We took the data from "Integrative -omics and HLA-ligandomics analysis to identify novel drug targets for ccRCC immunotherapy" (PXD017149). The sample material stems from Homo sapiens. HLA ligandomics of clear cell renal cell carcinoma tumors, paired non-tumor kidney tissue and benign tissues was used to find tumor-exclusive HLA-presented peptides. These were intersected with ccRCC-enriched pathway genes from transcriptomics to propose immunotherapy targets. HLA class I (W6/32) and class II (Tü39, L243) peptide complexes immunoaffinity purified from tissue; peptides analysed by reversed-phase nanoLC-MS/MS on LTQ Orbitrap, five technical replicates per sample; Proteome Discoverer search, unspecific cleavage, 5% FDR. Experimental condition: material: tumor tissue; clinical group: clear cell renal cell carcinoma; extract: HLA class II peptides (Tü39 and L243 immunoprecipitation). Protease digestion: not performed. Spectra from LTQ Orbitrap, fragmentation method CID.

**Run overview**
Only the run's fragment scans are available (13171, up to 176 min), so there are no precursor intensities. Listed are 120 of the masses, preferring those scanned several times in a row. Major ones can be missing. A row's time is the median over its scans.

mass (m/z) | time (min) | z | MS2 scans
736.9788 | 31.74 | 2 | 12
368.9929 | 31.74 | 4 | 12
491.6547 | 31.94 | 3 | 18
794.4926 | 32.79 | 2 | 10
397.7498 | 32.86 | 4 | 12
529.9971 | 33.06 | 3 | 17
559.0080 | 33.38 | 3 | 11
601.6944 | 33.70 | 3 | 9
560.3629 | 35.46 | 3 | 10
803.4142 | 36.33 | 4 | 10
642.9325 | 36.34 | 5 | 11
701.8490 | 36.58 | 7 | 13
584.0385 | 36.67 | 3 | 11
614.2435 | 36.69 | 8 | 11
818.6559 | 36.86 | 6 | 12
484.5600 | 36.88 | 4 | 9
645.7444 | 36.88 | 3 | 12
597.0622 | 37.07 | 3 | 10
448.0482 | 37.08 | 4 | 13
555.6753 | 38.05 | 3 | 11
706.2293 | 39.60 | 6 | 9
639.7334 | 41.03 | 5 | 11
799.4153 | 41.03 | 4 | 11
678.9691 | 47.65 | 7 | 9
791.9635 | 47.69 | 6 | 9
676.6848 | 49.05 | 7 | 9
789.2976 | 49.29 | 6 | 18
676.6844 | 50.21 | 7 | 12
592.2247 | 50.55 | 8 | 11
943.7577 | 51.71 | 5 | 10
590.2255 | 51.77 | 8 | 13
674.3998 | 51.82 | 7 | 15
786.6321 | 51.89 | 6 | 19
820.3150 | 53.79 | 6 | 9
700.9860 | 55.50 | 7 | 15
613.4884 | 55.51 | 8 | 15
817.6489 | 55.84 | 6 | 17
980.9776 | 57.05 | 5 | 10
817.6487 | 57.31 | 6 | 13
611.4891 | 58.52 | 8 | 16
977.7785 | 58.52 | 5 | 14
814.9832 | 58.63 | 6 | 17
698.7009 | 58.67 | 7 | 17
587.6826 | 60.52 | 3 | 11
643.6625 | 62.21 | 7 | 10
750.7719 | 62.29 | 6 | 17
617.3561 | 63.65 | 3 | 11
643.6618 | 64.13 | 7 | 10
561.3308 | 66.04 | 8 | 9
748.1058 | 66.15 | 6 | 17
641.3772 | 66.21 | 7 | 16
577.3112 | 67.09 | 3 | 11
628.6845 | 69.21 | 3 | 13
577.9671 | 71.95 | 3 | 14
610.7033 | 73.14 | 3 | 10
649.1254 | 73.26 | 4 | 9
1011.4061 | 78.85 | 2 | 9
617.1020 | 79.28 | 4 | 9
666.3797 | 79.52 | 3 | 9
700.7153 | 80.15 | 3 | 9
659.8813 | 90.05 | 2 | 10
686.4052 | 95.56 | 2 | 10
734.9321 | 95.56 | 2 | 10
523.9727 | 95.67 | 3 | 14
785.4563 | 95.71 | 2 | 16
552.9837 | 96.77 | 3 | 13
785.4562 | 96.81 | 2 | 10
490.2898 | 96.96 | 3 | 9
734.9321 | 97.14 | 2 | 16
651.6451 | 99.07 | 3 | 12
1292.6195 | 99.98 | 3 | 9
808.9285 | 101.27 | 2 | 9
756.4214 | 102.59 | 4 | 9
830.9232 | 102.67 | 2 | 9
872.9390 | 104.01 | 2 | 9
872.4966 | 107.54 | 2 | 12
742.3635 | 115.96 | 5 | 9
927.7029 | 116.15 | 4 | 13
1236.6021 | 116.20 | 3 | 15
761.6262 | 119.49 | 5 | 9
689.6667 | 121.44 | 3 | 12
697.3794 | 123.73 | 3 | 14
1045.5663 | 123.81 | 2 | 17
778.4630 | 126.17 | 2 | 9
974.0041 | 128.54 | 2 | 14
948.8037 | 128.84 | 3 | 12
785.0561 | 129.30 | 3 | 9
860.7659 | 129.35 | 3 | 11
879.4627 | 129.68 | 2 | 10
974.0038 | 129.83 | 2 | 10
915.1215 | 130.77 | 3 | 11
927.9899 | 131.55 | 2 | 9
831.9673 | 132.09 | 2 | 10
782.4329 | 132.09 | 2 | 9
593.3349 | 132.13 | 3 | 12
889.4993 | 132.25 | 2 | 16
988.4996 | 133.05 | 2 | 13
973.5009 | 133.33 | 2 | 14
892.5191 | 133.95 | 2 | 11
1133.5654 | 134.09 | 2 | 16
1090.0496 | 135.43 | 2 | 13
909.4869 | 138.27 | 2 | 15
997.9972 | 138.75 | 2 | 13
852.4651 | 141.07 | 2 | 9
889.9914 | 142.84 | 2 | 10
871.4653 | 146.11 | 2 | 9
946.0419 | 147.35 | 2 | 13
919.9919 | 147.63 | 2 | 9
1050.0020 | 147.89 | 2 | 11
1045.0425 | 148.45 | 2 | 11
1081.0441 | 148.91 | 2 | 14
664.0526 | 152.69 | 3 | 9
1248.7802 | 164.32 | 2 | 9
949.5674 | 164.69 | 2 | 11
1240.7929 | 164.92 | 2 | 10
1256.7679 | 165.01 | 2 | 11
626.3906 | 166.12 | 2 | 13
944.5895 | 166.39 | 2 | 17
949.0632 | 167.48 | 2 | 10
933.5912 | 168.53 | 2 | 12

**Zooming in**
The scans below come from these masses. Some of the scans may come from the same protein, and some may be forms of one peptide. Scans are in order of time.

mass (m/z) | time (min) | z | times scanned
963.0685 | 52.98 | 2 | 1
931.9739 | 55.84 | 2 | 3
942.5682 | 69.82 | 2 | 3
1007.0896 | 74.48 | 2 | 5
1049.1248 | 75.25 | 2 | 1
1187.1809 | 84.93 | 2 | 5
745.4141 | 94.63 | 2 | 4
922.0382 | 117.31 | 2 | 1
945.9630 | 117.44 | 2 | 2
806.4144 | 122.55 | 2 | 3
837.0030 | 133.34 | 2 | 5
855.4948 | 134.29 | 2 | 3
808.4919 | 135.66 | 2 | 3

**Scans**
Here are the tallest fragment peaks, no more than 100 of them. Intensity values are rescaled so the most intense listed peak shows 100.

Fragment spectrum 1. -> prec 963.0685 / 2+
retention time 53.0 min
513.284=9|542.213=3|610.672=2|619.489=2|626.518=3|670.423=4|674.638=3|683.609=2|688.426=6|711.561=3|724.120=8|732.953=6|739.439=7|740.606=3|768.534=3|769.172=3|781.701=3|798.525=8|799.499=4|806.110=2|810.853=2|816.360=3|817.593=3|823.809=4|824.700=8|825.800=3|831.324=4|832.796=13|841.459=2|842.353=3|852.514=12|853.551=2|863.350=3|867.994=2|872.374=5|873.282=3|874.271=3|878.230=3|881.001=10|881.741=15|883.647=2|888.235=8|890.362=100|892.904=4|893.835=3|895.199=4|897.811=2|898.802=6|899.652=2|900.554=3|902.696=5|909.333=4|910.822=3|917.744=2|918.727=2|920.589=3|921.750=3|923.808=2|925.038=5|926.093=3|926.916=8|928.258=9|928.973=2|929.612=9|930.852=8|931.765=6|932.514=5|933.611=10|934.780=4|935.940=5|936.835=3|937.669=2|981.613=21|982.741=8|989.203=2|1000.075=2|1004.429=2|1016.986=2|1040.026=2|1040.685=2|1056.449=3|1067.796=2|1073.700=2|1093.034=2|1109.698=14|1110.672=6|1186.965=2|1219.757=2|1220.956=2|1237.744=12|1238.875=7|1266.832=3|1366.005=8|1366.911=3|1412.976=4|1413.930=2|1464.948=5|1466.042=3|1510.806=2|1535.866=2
Proposed peptides:
1) IQRDILLEKKKVAQDQ [90%]
Marked peaks: b4 = 513.284, b12^2+ = 732.953, b6 = 739.439, b7 = 852.514, b15-18^2+ = 881.001, b9 = 1109.698, b10-18 = 1219.757, b10 = 1237.744, b12 = 1464.948, y13-17 = 1510.806

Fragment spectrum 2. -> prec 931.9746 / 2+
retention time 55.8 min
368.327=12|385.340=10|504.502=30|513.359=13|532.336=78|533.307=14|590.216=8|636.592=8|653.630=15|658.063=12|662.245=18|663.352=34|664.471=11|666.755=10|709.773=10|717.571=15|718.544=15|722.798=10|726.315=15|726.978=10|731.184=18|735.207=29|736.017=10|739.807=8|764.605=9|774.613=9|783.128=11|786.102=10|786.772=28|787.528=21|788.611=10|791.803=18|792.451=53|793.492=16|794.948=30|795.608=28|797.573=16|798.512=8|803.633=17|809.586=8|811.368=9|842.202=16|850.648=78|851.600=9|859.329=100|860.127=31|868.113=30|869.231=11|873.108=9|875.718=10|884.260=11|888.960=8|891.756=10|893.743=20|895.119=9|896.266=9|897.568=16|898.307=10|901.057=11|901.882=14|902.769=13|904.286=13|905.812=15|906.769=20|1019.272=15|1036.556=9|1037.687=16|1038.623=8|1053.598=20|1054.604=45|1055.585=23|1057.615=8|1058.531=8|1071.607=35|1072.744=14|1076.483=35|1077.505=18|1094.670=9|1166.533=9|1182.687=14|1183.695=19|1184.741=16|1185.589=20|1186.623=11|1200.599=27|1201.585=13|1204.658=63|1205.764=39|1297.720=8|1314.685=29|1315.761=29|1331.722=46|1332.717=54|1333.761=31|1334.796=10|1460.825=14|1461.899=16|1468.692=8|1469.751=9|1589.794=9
Proposed peptides:
1) (-17.03)-QAVLHMEQRKQQQQQ [90%]
Marked peaks: b6 = 663.352, y11-17^2+ = 726.315, b13^2+ = 794.948, y8-17 = 1054.604, b9-18 = 1058.531, y8 = 1071.607, b10-18 = 1186.623, y9 = 1200.599, y9 iso1 = 1201.585, b10 = 1204.658, b11-18 = 1314.685, y10 = 1331.722, b11 = 1332.717, b12 = 1460.825, y11 = 1468.692

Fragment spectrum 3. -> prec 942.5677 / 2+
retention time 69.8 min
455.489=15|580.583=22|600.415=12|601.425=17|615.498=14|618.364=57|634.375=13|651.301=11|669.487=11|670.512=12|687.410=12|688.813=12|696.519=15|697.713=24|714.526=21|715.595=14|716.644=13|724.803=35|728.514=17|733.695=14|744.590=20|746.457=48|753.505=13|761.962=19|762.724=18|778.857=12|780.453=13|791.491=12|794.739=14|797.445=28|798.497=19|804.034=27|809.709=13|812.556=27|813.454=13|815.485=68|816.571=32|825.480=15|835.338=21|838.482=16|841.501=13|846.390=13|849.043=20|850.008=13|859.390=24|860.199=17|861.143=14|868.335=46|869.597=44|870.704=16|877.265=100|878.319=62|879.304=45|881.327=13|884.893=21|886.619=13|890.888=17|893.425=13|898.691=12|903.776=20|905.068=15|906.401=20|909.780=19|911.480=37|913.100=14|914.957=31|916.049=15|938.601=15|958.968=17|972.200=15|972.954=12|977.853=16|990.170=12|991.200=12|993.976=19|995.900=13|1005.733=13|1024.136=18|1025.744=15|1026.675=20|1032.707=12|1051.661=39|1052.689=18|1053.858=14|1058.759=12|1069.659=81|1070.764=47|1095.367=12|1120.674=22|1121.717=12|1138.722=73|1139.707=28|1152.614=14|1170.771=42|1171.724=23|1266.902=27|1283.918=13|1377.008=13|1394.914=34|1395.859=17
Proposed peptides:
1) KSKEQLTPLIKKAGTEL [90%]
Marked peaks: y6 = 618.364, y7 = 746.457, b14-17^2+ = 753.505, b14^2+ = 761.962, b7-18 = 797.445, b7 = 815.485, y10-18 = 1051.661, y10-17 = 1052.689, y10 = 1069.659, b10-18 = 1120.674, b10-17 = 1121.717, b10 = 1138.722, b10 iso1 = 1139.707, y11 = 1170.771, b12 = 1394.914

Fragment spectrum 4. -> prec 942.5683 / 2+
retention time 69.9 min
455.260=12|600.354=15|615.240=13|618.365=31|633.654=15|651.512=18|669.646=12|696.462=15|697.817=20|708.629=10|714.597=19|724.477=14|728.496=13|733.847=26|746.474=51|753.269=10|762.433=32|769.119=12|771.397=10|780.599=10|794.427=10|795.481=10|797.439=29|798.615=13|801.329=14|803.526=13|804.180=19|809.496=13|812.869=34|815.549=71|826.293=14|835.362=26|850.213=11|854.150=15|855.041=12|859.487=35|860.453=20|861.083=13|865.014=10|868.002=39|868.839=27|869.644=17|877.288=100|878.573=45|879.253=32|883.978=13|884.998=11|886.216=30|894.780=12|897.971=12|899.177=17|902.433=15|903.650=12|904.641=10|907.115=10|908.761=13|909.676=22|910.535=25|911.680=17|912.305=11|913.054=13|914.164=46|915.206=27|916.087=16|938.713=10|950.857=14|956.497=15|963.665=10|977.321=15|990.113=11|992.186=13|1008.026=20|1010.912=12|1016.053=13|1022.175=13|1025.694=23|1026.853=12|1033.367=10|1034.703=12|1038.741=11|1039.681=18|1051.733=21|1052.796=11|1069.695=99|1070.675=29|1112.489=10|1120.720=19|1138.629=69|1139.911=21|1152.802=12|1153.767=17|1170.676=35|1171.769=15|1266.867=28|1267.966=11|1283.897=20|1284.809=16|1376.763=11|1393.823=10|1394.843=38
Proposed peptides:
1) KSKEQLTPLIKKAGTEL [75%]
2) GFSLLRGRLGRAPALGRS [5%]
More than one sequence is compatible with the scan.
Marked peaks for the first candidate: b4-18 = 455.260, y6-18 = 600.354, y6 = 618.365, b13-18^2+ = 724.477, y14-17^2+ = 762.433, b7-18 = 797.439, b16-18^2+ = 868.002, y10 = 1069.695, y11 = 1170.676, y13-18 = 1393.823, b12 = 1394.843

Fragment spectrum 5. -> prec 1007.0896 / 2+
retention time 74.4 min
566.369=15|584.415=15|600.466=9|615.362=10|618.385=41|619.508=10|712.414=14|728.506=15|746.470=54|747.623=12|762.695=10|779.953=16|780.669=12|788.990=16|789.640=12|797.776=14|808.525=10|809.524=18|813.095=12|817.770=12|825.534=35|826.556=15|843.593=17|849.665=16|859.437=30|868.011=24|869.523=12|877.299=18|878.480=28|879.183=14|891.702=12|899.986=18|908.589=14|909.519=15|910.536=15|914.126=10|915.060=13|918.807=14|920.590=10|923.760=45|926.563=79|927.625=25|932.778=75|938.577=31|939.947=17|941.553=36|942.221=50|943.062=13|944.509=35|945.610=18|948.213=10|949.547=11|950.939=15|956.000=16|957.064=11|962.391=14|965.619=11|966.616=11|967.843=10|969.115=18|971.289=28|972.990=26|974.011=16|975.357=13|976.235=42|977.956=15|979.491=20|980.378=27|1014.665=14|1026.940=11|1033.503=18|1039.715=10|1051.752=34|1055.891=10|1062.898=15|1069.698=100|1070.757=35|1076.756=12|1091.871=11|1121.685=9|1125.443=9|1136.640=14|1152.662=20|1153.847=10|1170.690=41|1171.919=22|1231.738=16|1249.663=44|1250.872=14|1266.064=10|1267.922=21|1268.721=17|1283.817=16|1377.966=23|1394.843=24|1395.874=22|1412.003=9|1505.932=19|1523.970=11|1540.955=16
Relative to scan 3, the neutral mass is about 129.04 Da heavier. Shared peaks include that scan's y7. Moved by the same mass: that scan's b7 to 944.509 (b8 here), b12 to 1523.970 (b13 here).
Proposed peptides:
1) EKSKEQLTPLIKKAGTEL [98%]
Marked peaks: y6 = 618.385, y7 = 746.470, b14-18^2+ = 788.990, b16-18^2+ = 868.011, y16-18^2+ = 869.523, y16^2+ = 878.480, b17^2+ = 941.553, b8 = 944.509, y10 = 1069.698, b10-18 = 1136.640, y11-18 = 1152.662, y11 = 1170.690, y12 = 1283.817, y13-17 = 1394.843, b12 = 1395.874, b13-18 = 1505.932, b13 = 1523.970, y14 = 1540.955

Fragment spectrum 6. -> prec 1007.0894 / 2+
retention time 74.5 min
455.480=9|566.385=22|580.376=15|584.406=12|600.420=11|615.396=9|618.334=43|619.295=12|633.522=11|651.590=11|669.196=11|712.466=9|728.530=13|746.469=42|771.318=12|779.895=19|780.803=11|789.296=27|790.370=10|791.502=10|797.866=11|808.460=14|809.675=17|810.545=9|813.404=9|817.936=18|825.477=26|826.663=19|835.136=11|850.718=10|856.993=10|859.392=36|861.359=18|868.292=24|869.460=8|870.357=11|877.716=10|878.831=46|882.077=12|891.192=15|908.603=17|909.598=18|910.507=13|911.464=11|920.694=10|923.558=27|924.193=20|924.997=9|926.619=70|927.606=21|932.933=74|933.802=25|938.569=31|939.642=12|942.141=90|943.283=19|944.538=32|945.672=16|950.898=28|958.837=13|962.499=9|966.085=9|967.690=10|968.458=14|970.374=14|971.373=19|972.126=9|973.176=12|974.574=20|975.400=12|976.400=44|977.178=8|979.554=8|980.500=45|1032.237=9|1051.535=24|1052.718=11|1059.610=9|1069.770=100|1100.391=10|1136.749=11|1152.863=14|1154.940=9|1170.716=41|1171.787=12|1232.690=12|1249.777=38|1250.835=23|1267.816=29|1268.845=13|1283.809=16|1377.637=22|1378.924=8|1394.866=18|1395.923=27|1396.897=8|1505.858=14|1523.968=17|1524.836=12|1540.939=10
The same precursor as scan 5 and at about the same time. Recurring here: that scan's b13, y7, y11, y12 and y14.
Proposed peptides:
1) EKSKEQLTPLIKKAGTEL [90%]
Marked peaks: y6 = 618.334, y7 = 746.469, b7-18 = 825.477, b8 = 944.538, y11 = 1170.716, b11-18 = 1249.777, y12 = 1283.809, y13-17 = 1394.866, b13 = 1523.968, y14 = 1540.939

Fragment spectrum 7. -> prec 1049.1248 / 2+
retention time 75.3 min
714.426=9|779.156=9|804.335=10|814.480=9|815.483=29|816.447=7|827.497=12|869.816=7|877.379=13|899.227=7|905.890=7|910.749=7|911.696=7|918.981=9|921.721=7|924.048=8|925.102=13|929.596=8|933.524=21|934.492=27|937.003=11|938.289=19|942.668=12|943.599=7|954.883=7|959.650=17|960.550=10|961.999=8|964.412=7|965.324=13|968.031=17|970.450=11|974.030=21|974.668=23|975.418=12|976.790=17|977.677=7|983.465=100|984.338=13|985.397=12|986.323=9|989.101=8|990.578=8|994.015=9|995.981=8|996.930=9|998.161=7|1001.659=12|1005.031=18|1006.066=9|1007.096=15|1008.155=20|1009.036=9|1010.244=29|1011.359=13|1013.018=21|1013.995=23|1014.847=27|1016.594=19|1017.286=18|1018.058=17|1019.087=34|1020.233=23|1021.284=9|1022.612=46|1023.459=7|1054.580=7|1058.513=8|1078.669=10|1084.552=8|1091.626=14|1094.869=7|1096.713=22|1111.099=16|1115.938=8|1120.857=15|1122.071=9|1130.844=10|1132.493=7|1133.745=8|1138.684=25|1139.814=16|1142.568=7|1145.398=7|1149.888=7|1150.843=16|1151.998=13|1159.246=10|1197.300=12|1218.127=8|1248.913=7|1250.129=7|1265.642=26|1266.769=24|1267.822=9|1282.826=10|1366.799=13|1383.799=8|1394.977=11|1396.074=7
Proposed peptides:
1) KSKEQLTPLIKKAGTELVN [90%]
Marked peaks: b6 = 714.426, b7 = 815.483, b17^2+ = 933.524, b10 = 1138.684, b11 = 1266.769, y13-17 = 1366.799, y13 = 1383.799

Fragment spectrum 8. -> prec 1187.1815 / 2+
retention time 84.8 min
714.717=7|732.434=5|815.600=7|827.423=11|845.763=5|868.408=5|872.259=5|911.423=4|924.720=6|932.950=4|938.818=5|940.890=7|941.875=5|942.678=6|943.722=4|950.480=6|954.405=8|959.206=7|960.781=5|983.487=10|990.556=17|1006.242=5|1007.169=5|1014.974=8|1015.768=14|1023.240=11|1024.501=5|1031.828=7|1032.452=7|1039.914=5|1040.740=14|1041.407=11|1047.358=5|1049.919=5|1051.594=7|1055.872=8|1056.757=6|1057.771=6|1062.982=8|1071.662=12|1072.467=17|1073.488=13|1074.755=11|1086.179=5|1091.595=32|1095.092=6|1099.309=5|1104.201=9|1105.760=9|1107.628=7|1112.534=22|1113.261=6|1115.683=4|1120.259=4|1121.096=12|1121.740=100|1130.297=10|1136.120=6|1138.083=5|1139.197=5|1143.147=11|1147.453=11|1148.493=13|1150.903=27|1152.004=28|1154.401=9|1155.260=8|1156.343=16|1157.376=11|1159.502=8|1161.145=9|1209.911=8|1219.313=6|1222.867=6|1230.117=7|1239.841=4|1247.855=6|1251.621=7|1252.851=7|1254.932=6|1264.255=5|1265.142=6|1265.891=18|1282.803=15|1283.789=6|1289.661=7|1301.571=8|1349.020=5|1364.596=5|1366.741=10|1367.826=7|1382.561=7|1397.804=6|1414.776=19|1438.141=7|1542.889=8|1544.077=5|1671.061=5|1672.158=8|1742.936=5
Against scan 7, this peptide measures about 276.11 Da heavier. Moved by the same mass: scan 7's b6 to 990.556 (b8 here), b7 to 1091.595 (b9 here), b10 to 1414.776 (b12 here), b11 to 1542.889 (b13 here).
Proposed peptides:
1) FEKSKEQLTPLIKKAGTELVN [60%]
Marked peaks: b8 = 990.556, b19^2+ = 1071.662, b9 = 1091.595, y12 = 1282.803, y12 iso1 = 1283.789, y13-17 = 1366.741, b12-17 = 1397.804, b12 = 1414.776, b13 = 1542.889, b14 = 1671.061

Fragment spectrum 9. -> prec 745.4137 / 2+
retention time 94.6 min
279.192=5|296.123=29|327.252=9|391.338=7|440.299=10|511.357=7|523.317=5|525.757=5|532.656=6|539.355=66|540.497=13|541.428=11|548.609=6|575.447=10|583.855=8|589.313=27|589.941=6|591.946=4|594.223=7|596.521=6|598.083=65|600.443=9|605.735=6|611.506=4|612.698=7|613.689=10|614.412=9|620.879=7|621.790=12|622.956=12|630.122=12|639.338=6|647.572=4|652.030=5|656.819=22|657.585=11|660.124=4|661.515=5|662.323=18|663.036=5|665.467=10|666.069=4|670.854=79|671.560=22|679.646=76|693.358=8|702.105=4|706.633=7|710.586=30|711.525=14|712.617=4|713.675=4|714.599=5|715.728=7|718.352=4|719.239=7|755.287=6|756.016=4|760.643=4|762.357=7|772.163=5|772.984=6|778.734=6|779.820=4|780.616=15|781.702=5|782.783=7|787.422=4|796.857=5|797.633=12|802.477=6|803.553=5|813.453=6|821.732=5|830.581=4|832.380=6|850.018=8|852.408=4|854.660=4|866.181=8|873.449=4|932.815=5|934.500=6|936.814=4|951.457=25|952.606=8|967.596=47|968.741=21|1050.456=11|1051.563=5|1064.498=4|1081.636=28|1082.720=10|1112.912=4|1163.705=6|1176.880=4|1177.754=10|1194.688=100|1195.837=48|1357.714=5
Proposed peptides:
1) VARIVGNSGLNIYN [99%]
Marked peaks: y2 = 296.123, b4 = 440.299, b5 = 539.355, b13-17^2+ = 670.854, y6 = 693.358, y7-18 = 762.357, y9 = 951.457, b10 = 967.596, b11 = 1081.636, b12 = 1194.688, b13 = 1357.714

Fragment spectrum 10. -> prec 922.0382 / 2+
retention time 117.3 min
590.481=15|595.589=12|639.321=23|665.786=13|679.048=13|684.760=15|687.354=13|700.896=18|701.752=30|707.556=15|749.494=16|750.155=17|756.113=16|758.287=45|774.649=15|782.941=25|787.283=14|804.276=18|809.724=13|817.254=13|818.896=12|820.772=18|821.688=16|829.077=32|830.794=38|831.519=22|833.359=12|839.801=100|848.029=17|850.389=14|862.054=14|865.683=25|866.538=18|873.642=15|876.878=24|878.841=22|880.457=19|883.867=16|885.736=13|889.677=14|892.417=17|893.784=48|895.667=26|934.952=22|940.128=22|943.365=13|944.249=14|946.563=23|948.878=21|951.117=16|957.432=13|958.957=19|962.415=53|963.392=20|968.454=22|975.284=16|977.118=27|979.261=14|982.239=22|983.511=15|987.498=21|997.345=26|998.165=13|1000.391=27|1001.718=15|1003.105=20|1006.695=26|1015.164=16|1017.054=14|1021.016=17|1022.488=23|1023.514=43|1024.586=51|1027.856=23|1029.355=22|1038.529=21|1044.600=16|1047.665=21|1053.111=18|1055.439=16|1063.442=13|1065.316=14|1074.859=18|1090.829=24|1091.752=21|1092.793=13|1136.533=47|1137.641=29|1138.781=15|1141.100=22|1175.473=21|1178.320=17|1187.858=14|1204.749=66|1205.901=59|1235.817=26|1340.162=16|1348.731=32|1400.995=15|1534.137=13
Proposed peptides:
1) IPVGKLVLNRNPVNYF [60%]
Marked peaks: y5 = 639.321, y7-17 = 892.417, y8 = 1023.514, b11 = 1204.749, y11 = 1348.731

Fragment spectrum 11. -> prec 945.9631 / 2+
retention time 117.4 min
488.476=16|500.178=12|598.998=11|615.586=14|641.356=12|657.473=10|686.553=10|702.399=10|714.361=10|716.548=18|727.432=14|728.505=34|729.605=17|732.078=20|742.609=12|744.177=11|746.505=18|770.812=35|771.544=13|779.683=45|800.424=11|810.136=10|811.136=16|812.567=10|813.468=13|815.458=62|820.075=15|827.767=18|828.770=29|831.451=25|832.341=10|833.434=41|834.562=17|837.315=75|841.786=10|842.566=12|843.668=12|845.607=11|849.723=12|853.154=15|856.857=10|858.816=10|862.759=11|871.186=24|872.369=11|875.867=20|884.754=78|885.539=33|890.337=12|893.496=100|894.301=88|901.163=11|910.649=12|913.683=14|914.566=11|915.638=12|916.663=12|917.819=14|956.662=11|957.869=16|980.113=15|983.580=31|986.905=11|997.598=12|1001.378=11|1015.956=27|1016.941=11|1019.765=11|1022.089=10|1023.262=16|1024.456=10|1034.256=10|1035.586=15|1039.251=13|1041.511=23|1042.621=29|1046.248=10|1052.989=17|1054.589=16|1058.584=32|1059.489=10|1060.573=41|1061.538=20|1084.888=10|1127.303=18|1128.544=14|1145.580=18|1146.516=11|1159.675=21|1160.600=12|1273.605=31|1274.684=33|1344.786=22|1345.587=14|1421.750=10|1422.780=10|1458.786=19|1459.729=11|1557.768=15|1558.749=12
Proposed peptides:
1) GEGPEFDVNLSKANVDIS [90%]
Marked peaks: y8-18 = 815.458, y8 = 833.434, y10 = 1060.573, y11 = 1159.675, b12 = 1273.605, y12 = 1274.684, y13 = 1421.750, b15 = 1557.768, b15 iso1 = 1558.749

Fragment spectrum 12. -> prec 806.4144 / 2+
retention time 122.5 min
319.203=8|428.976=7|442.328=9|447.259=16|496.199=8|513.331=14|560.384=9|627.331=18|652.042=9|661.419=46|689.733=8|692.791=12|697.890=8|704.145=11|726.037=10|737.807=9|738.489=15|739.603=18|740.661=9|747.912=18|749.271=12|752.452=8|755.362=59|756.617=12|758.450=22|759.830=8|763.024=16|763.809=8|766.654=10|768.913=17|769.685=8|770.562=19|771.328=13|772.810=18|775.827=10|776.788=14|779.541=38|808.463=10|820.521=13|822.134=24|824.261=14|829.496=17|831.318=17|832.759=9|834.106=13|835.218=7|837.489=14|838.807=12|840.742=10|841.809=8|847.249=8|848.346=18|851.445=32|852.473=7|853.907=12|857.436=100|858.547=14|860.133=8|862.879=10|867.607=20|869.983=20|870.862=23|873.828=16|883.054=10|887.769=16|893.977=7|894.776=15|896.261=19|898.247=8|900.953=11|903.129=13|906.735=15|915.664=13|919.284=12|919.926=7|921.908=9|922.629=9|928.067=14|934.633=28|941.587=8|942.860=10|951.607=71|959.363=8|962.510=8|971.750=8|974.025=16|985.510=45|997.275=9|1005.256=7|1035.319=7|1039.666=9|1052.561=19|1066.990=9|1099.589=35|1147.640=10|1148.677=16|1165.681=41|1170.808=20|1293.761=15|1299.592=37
Proposed peptides:
1) NVVEANQPVTIQNW [40%]
Marked peaks: b6 = 627.331, b7 = 755.362, y7 = 857.436, y8 = 985.510, b10 = 1052.561, y9 = 1099.589, b11-18 = 1147.640, y11 = 1299.592

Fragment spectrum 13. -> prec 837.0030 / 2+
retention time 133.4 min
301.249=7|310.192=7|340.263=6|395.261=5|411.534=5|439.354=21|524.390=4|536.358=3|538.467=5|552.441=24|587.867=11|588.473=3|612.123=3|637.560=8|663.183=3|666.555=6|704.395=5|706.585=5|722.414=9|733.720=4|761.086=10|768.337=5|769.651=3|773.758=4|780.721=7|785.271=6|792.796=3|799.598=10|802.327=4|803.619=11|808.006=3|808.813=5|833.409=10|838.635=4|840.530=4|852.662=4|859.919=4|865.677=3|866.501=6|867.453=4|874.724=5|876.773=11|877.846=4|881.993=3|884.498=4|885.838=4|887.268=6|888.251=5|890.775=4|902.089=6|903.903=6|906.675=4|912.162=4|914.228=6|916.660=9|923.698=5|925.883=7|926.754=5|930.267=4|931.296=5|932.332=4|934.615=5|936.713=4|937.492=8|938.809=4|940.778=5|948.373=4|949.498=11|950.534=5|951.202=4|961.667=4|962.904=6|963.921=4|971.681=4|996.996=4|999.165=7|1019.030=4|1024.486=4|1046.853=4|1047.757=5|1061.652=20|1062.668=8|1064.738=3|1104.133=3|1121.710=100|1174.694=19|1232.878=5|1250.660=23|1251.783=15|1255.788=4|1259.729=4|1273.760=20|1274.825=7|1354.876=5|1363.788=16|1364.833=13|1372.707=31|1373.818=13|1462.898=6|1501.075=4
Proposed peptides:
1) IPVIEPSVPELVVKPG [90%]
Marked peaks: y11 = 1121.710, b11 = 1174.694, y12 = 1250.660, b12-18 = 1255.788, b12 = 1273.760, y13 = 1363.788, y14 = 1462.898

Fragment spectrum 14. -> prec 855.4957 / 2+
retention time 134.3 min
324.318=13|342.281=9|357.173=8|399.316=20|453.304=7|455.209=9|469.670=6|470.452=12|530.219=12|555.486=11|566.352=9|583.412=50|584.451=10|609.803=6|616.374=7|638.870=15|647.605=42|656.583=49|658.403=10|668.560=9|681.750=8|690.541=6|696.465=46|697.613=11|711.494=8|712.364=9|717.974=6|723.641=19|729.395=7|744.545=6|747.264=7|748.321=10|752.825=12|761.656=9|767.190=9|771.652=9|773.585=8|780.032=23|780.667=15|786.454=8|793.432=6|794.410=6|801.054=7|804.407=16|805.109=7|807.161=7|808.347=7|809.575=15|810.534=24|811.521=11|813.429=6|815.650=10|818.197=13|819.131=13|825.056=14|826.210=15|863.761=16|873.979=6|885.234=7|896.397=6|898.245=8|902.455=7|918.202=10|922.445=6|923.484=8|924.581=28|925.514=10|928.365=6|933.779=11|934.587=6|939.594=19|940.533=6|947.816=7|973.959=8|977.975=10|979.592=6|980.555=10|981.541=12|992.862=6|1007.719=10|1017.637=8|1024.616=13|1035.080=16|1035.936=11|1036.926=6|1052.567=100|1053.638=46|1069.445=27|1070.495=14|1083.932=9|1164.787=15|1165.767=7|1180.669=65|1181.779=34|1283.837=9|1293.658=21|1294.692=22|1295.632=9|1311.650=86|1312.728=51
Proposed peptides:
1) (+42.01)-ASRLLLNNGAKMPILG [90%]
Marked peaks: b5-17 = 566.352, y6 = 658.403, b6 = 696.465, y8 = 786.454, b7-17 = 793.432, b9 = 981.541, b10 = 1052.567, b11 = 1180.669, b12-18 = 1293.658, b12-17 = 1294.692

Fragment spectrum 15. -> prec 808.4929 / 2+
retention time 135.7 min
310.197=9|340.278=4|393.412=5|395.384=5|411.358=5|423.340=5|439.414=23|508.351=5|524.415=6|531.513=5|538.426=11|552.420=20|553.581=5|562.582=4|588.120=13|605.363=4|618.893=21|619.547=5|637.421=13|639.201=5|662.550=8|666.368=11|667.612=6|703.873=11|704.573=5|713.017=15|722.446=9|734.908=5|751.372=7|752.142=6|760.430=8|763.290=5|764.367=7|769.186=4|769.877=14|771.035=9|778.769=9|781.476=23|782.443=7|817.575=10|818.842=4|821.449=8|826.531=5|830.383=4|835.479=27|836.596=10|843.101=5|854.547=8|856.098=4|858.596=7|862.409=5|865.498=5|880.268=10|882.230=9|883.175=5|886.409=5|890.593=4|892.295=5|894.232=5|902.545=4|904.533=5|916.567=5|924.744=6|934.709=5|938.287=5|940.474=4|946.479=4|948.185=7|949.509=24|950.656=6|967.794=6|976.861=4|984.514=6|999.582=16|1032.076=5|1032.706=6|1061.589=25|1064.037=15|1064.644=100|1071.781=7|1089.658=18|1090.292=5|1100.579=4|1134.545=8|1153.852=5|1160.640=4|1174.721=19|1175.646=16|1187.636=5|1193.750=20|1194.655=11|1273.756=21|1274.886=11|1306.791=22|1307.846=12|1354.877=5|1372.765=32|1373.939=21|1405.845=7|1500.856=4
Proposed peptides:
1) IPVIEPSVPELVVKP [99%]
Marked peaks: y7 = 781.476, b8 = 835.479, b10 = 1061.589, y10 = 1064.644, y11-18 = 1175.646, b12 = 1273.756, y12 = 1306.791, b13 = 1372.765, y13 = 1405.845, b14 = 1500.856

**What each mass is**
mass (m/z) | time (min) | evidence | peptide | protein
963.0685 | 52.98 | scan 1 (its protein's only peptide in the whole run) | IQRDILLEKKKVAQDQ | MAN1A1 (rests on one peptide)
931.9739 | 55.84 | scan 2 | (-17.03)-QAVLHMEQRKQQQQQ | NUCB1
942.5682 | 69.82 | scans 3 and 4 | KSKEQLTPLIKKAGTEL | APOA2
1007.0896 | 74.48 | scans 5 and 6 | EKSKEQLTPLIKKAGTEL | APOA2
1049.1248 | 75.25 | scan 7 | KSKEQLTPLIKKAGTELVN | APOA2
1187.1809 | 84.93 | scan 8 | FEKSKEQLTPLIKKAGTELVN (uncertain) | APOA2, if the peptide is right
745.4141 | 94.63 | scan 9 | VARIVGNSGLNIYN | CTSA
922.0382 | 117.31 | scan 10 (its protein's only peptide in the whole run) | IPVGKLVLNRNPVNYF (uncertain) | CAT, if the peptide is right (rests on one peptide)
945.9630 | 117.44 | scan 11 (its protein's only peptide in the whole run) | GEGPEFDVNLSKANVDIS | AHNAK (rests on one peptide)
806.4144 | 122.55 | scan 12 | NVVEANQPVTIQNW (only a guess) | APP, if the peptide is right
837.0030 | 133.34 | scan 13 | IPVIEPSVPELVVKPG | CSF1R
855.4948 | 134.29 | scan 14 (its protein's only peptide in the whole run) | (+42.01)-ASRLLLNNGAKMPILG | AKR1B1 (rests on one peptide)
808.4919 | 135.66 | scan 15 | IPVIEPSVPELVVKP | CSF1R

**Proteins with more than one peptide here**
- Scans 3, 5, 6 and 7: 3 peptides of Apolipoprotein A-II (APOA2, P02652). These scans cover residues 66-85 of its 100 residues. Scans 4 and 8 may belong here too.
- Scans 13 and 15: 2 peptides of Macrophage colony-stimulating factor 1 receptor (CSF1R, P07333). These scans cover residues 20-35 of its 972 residues.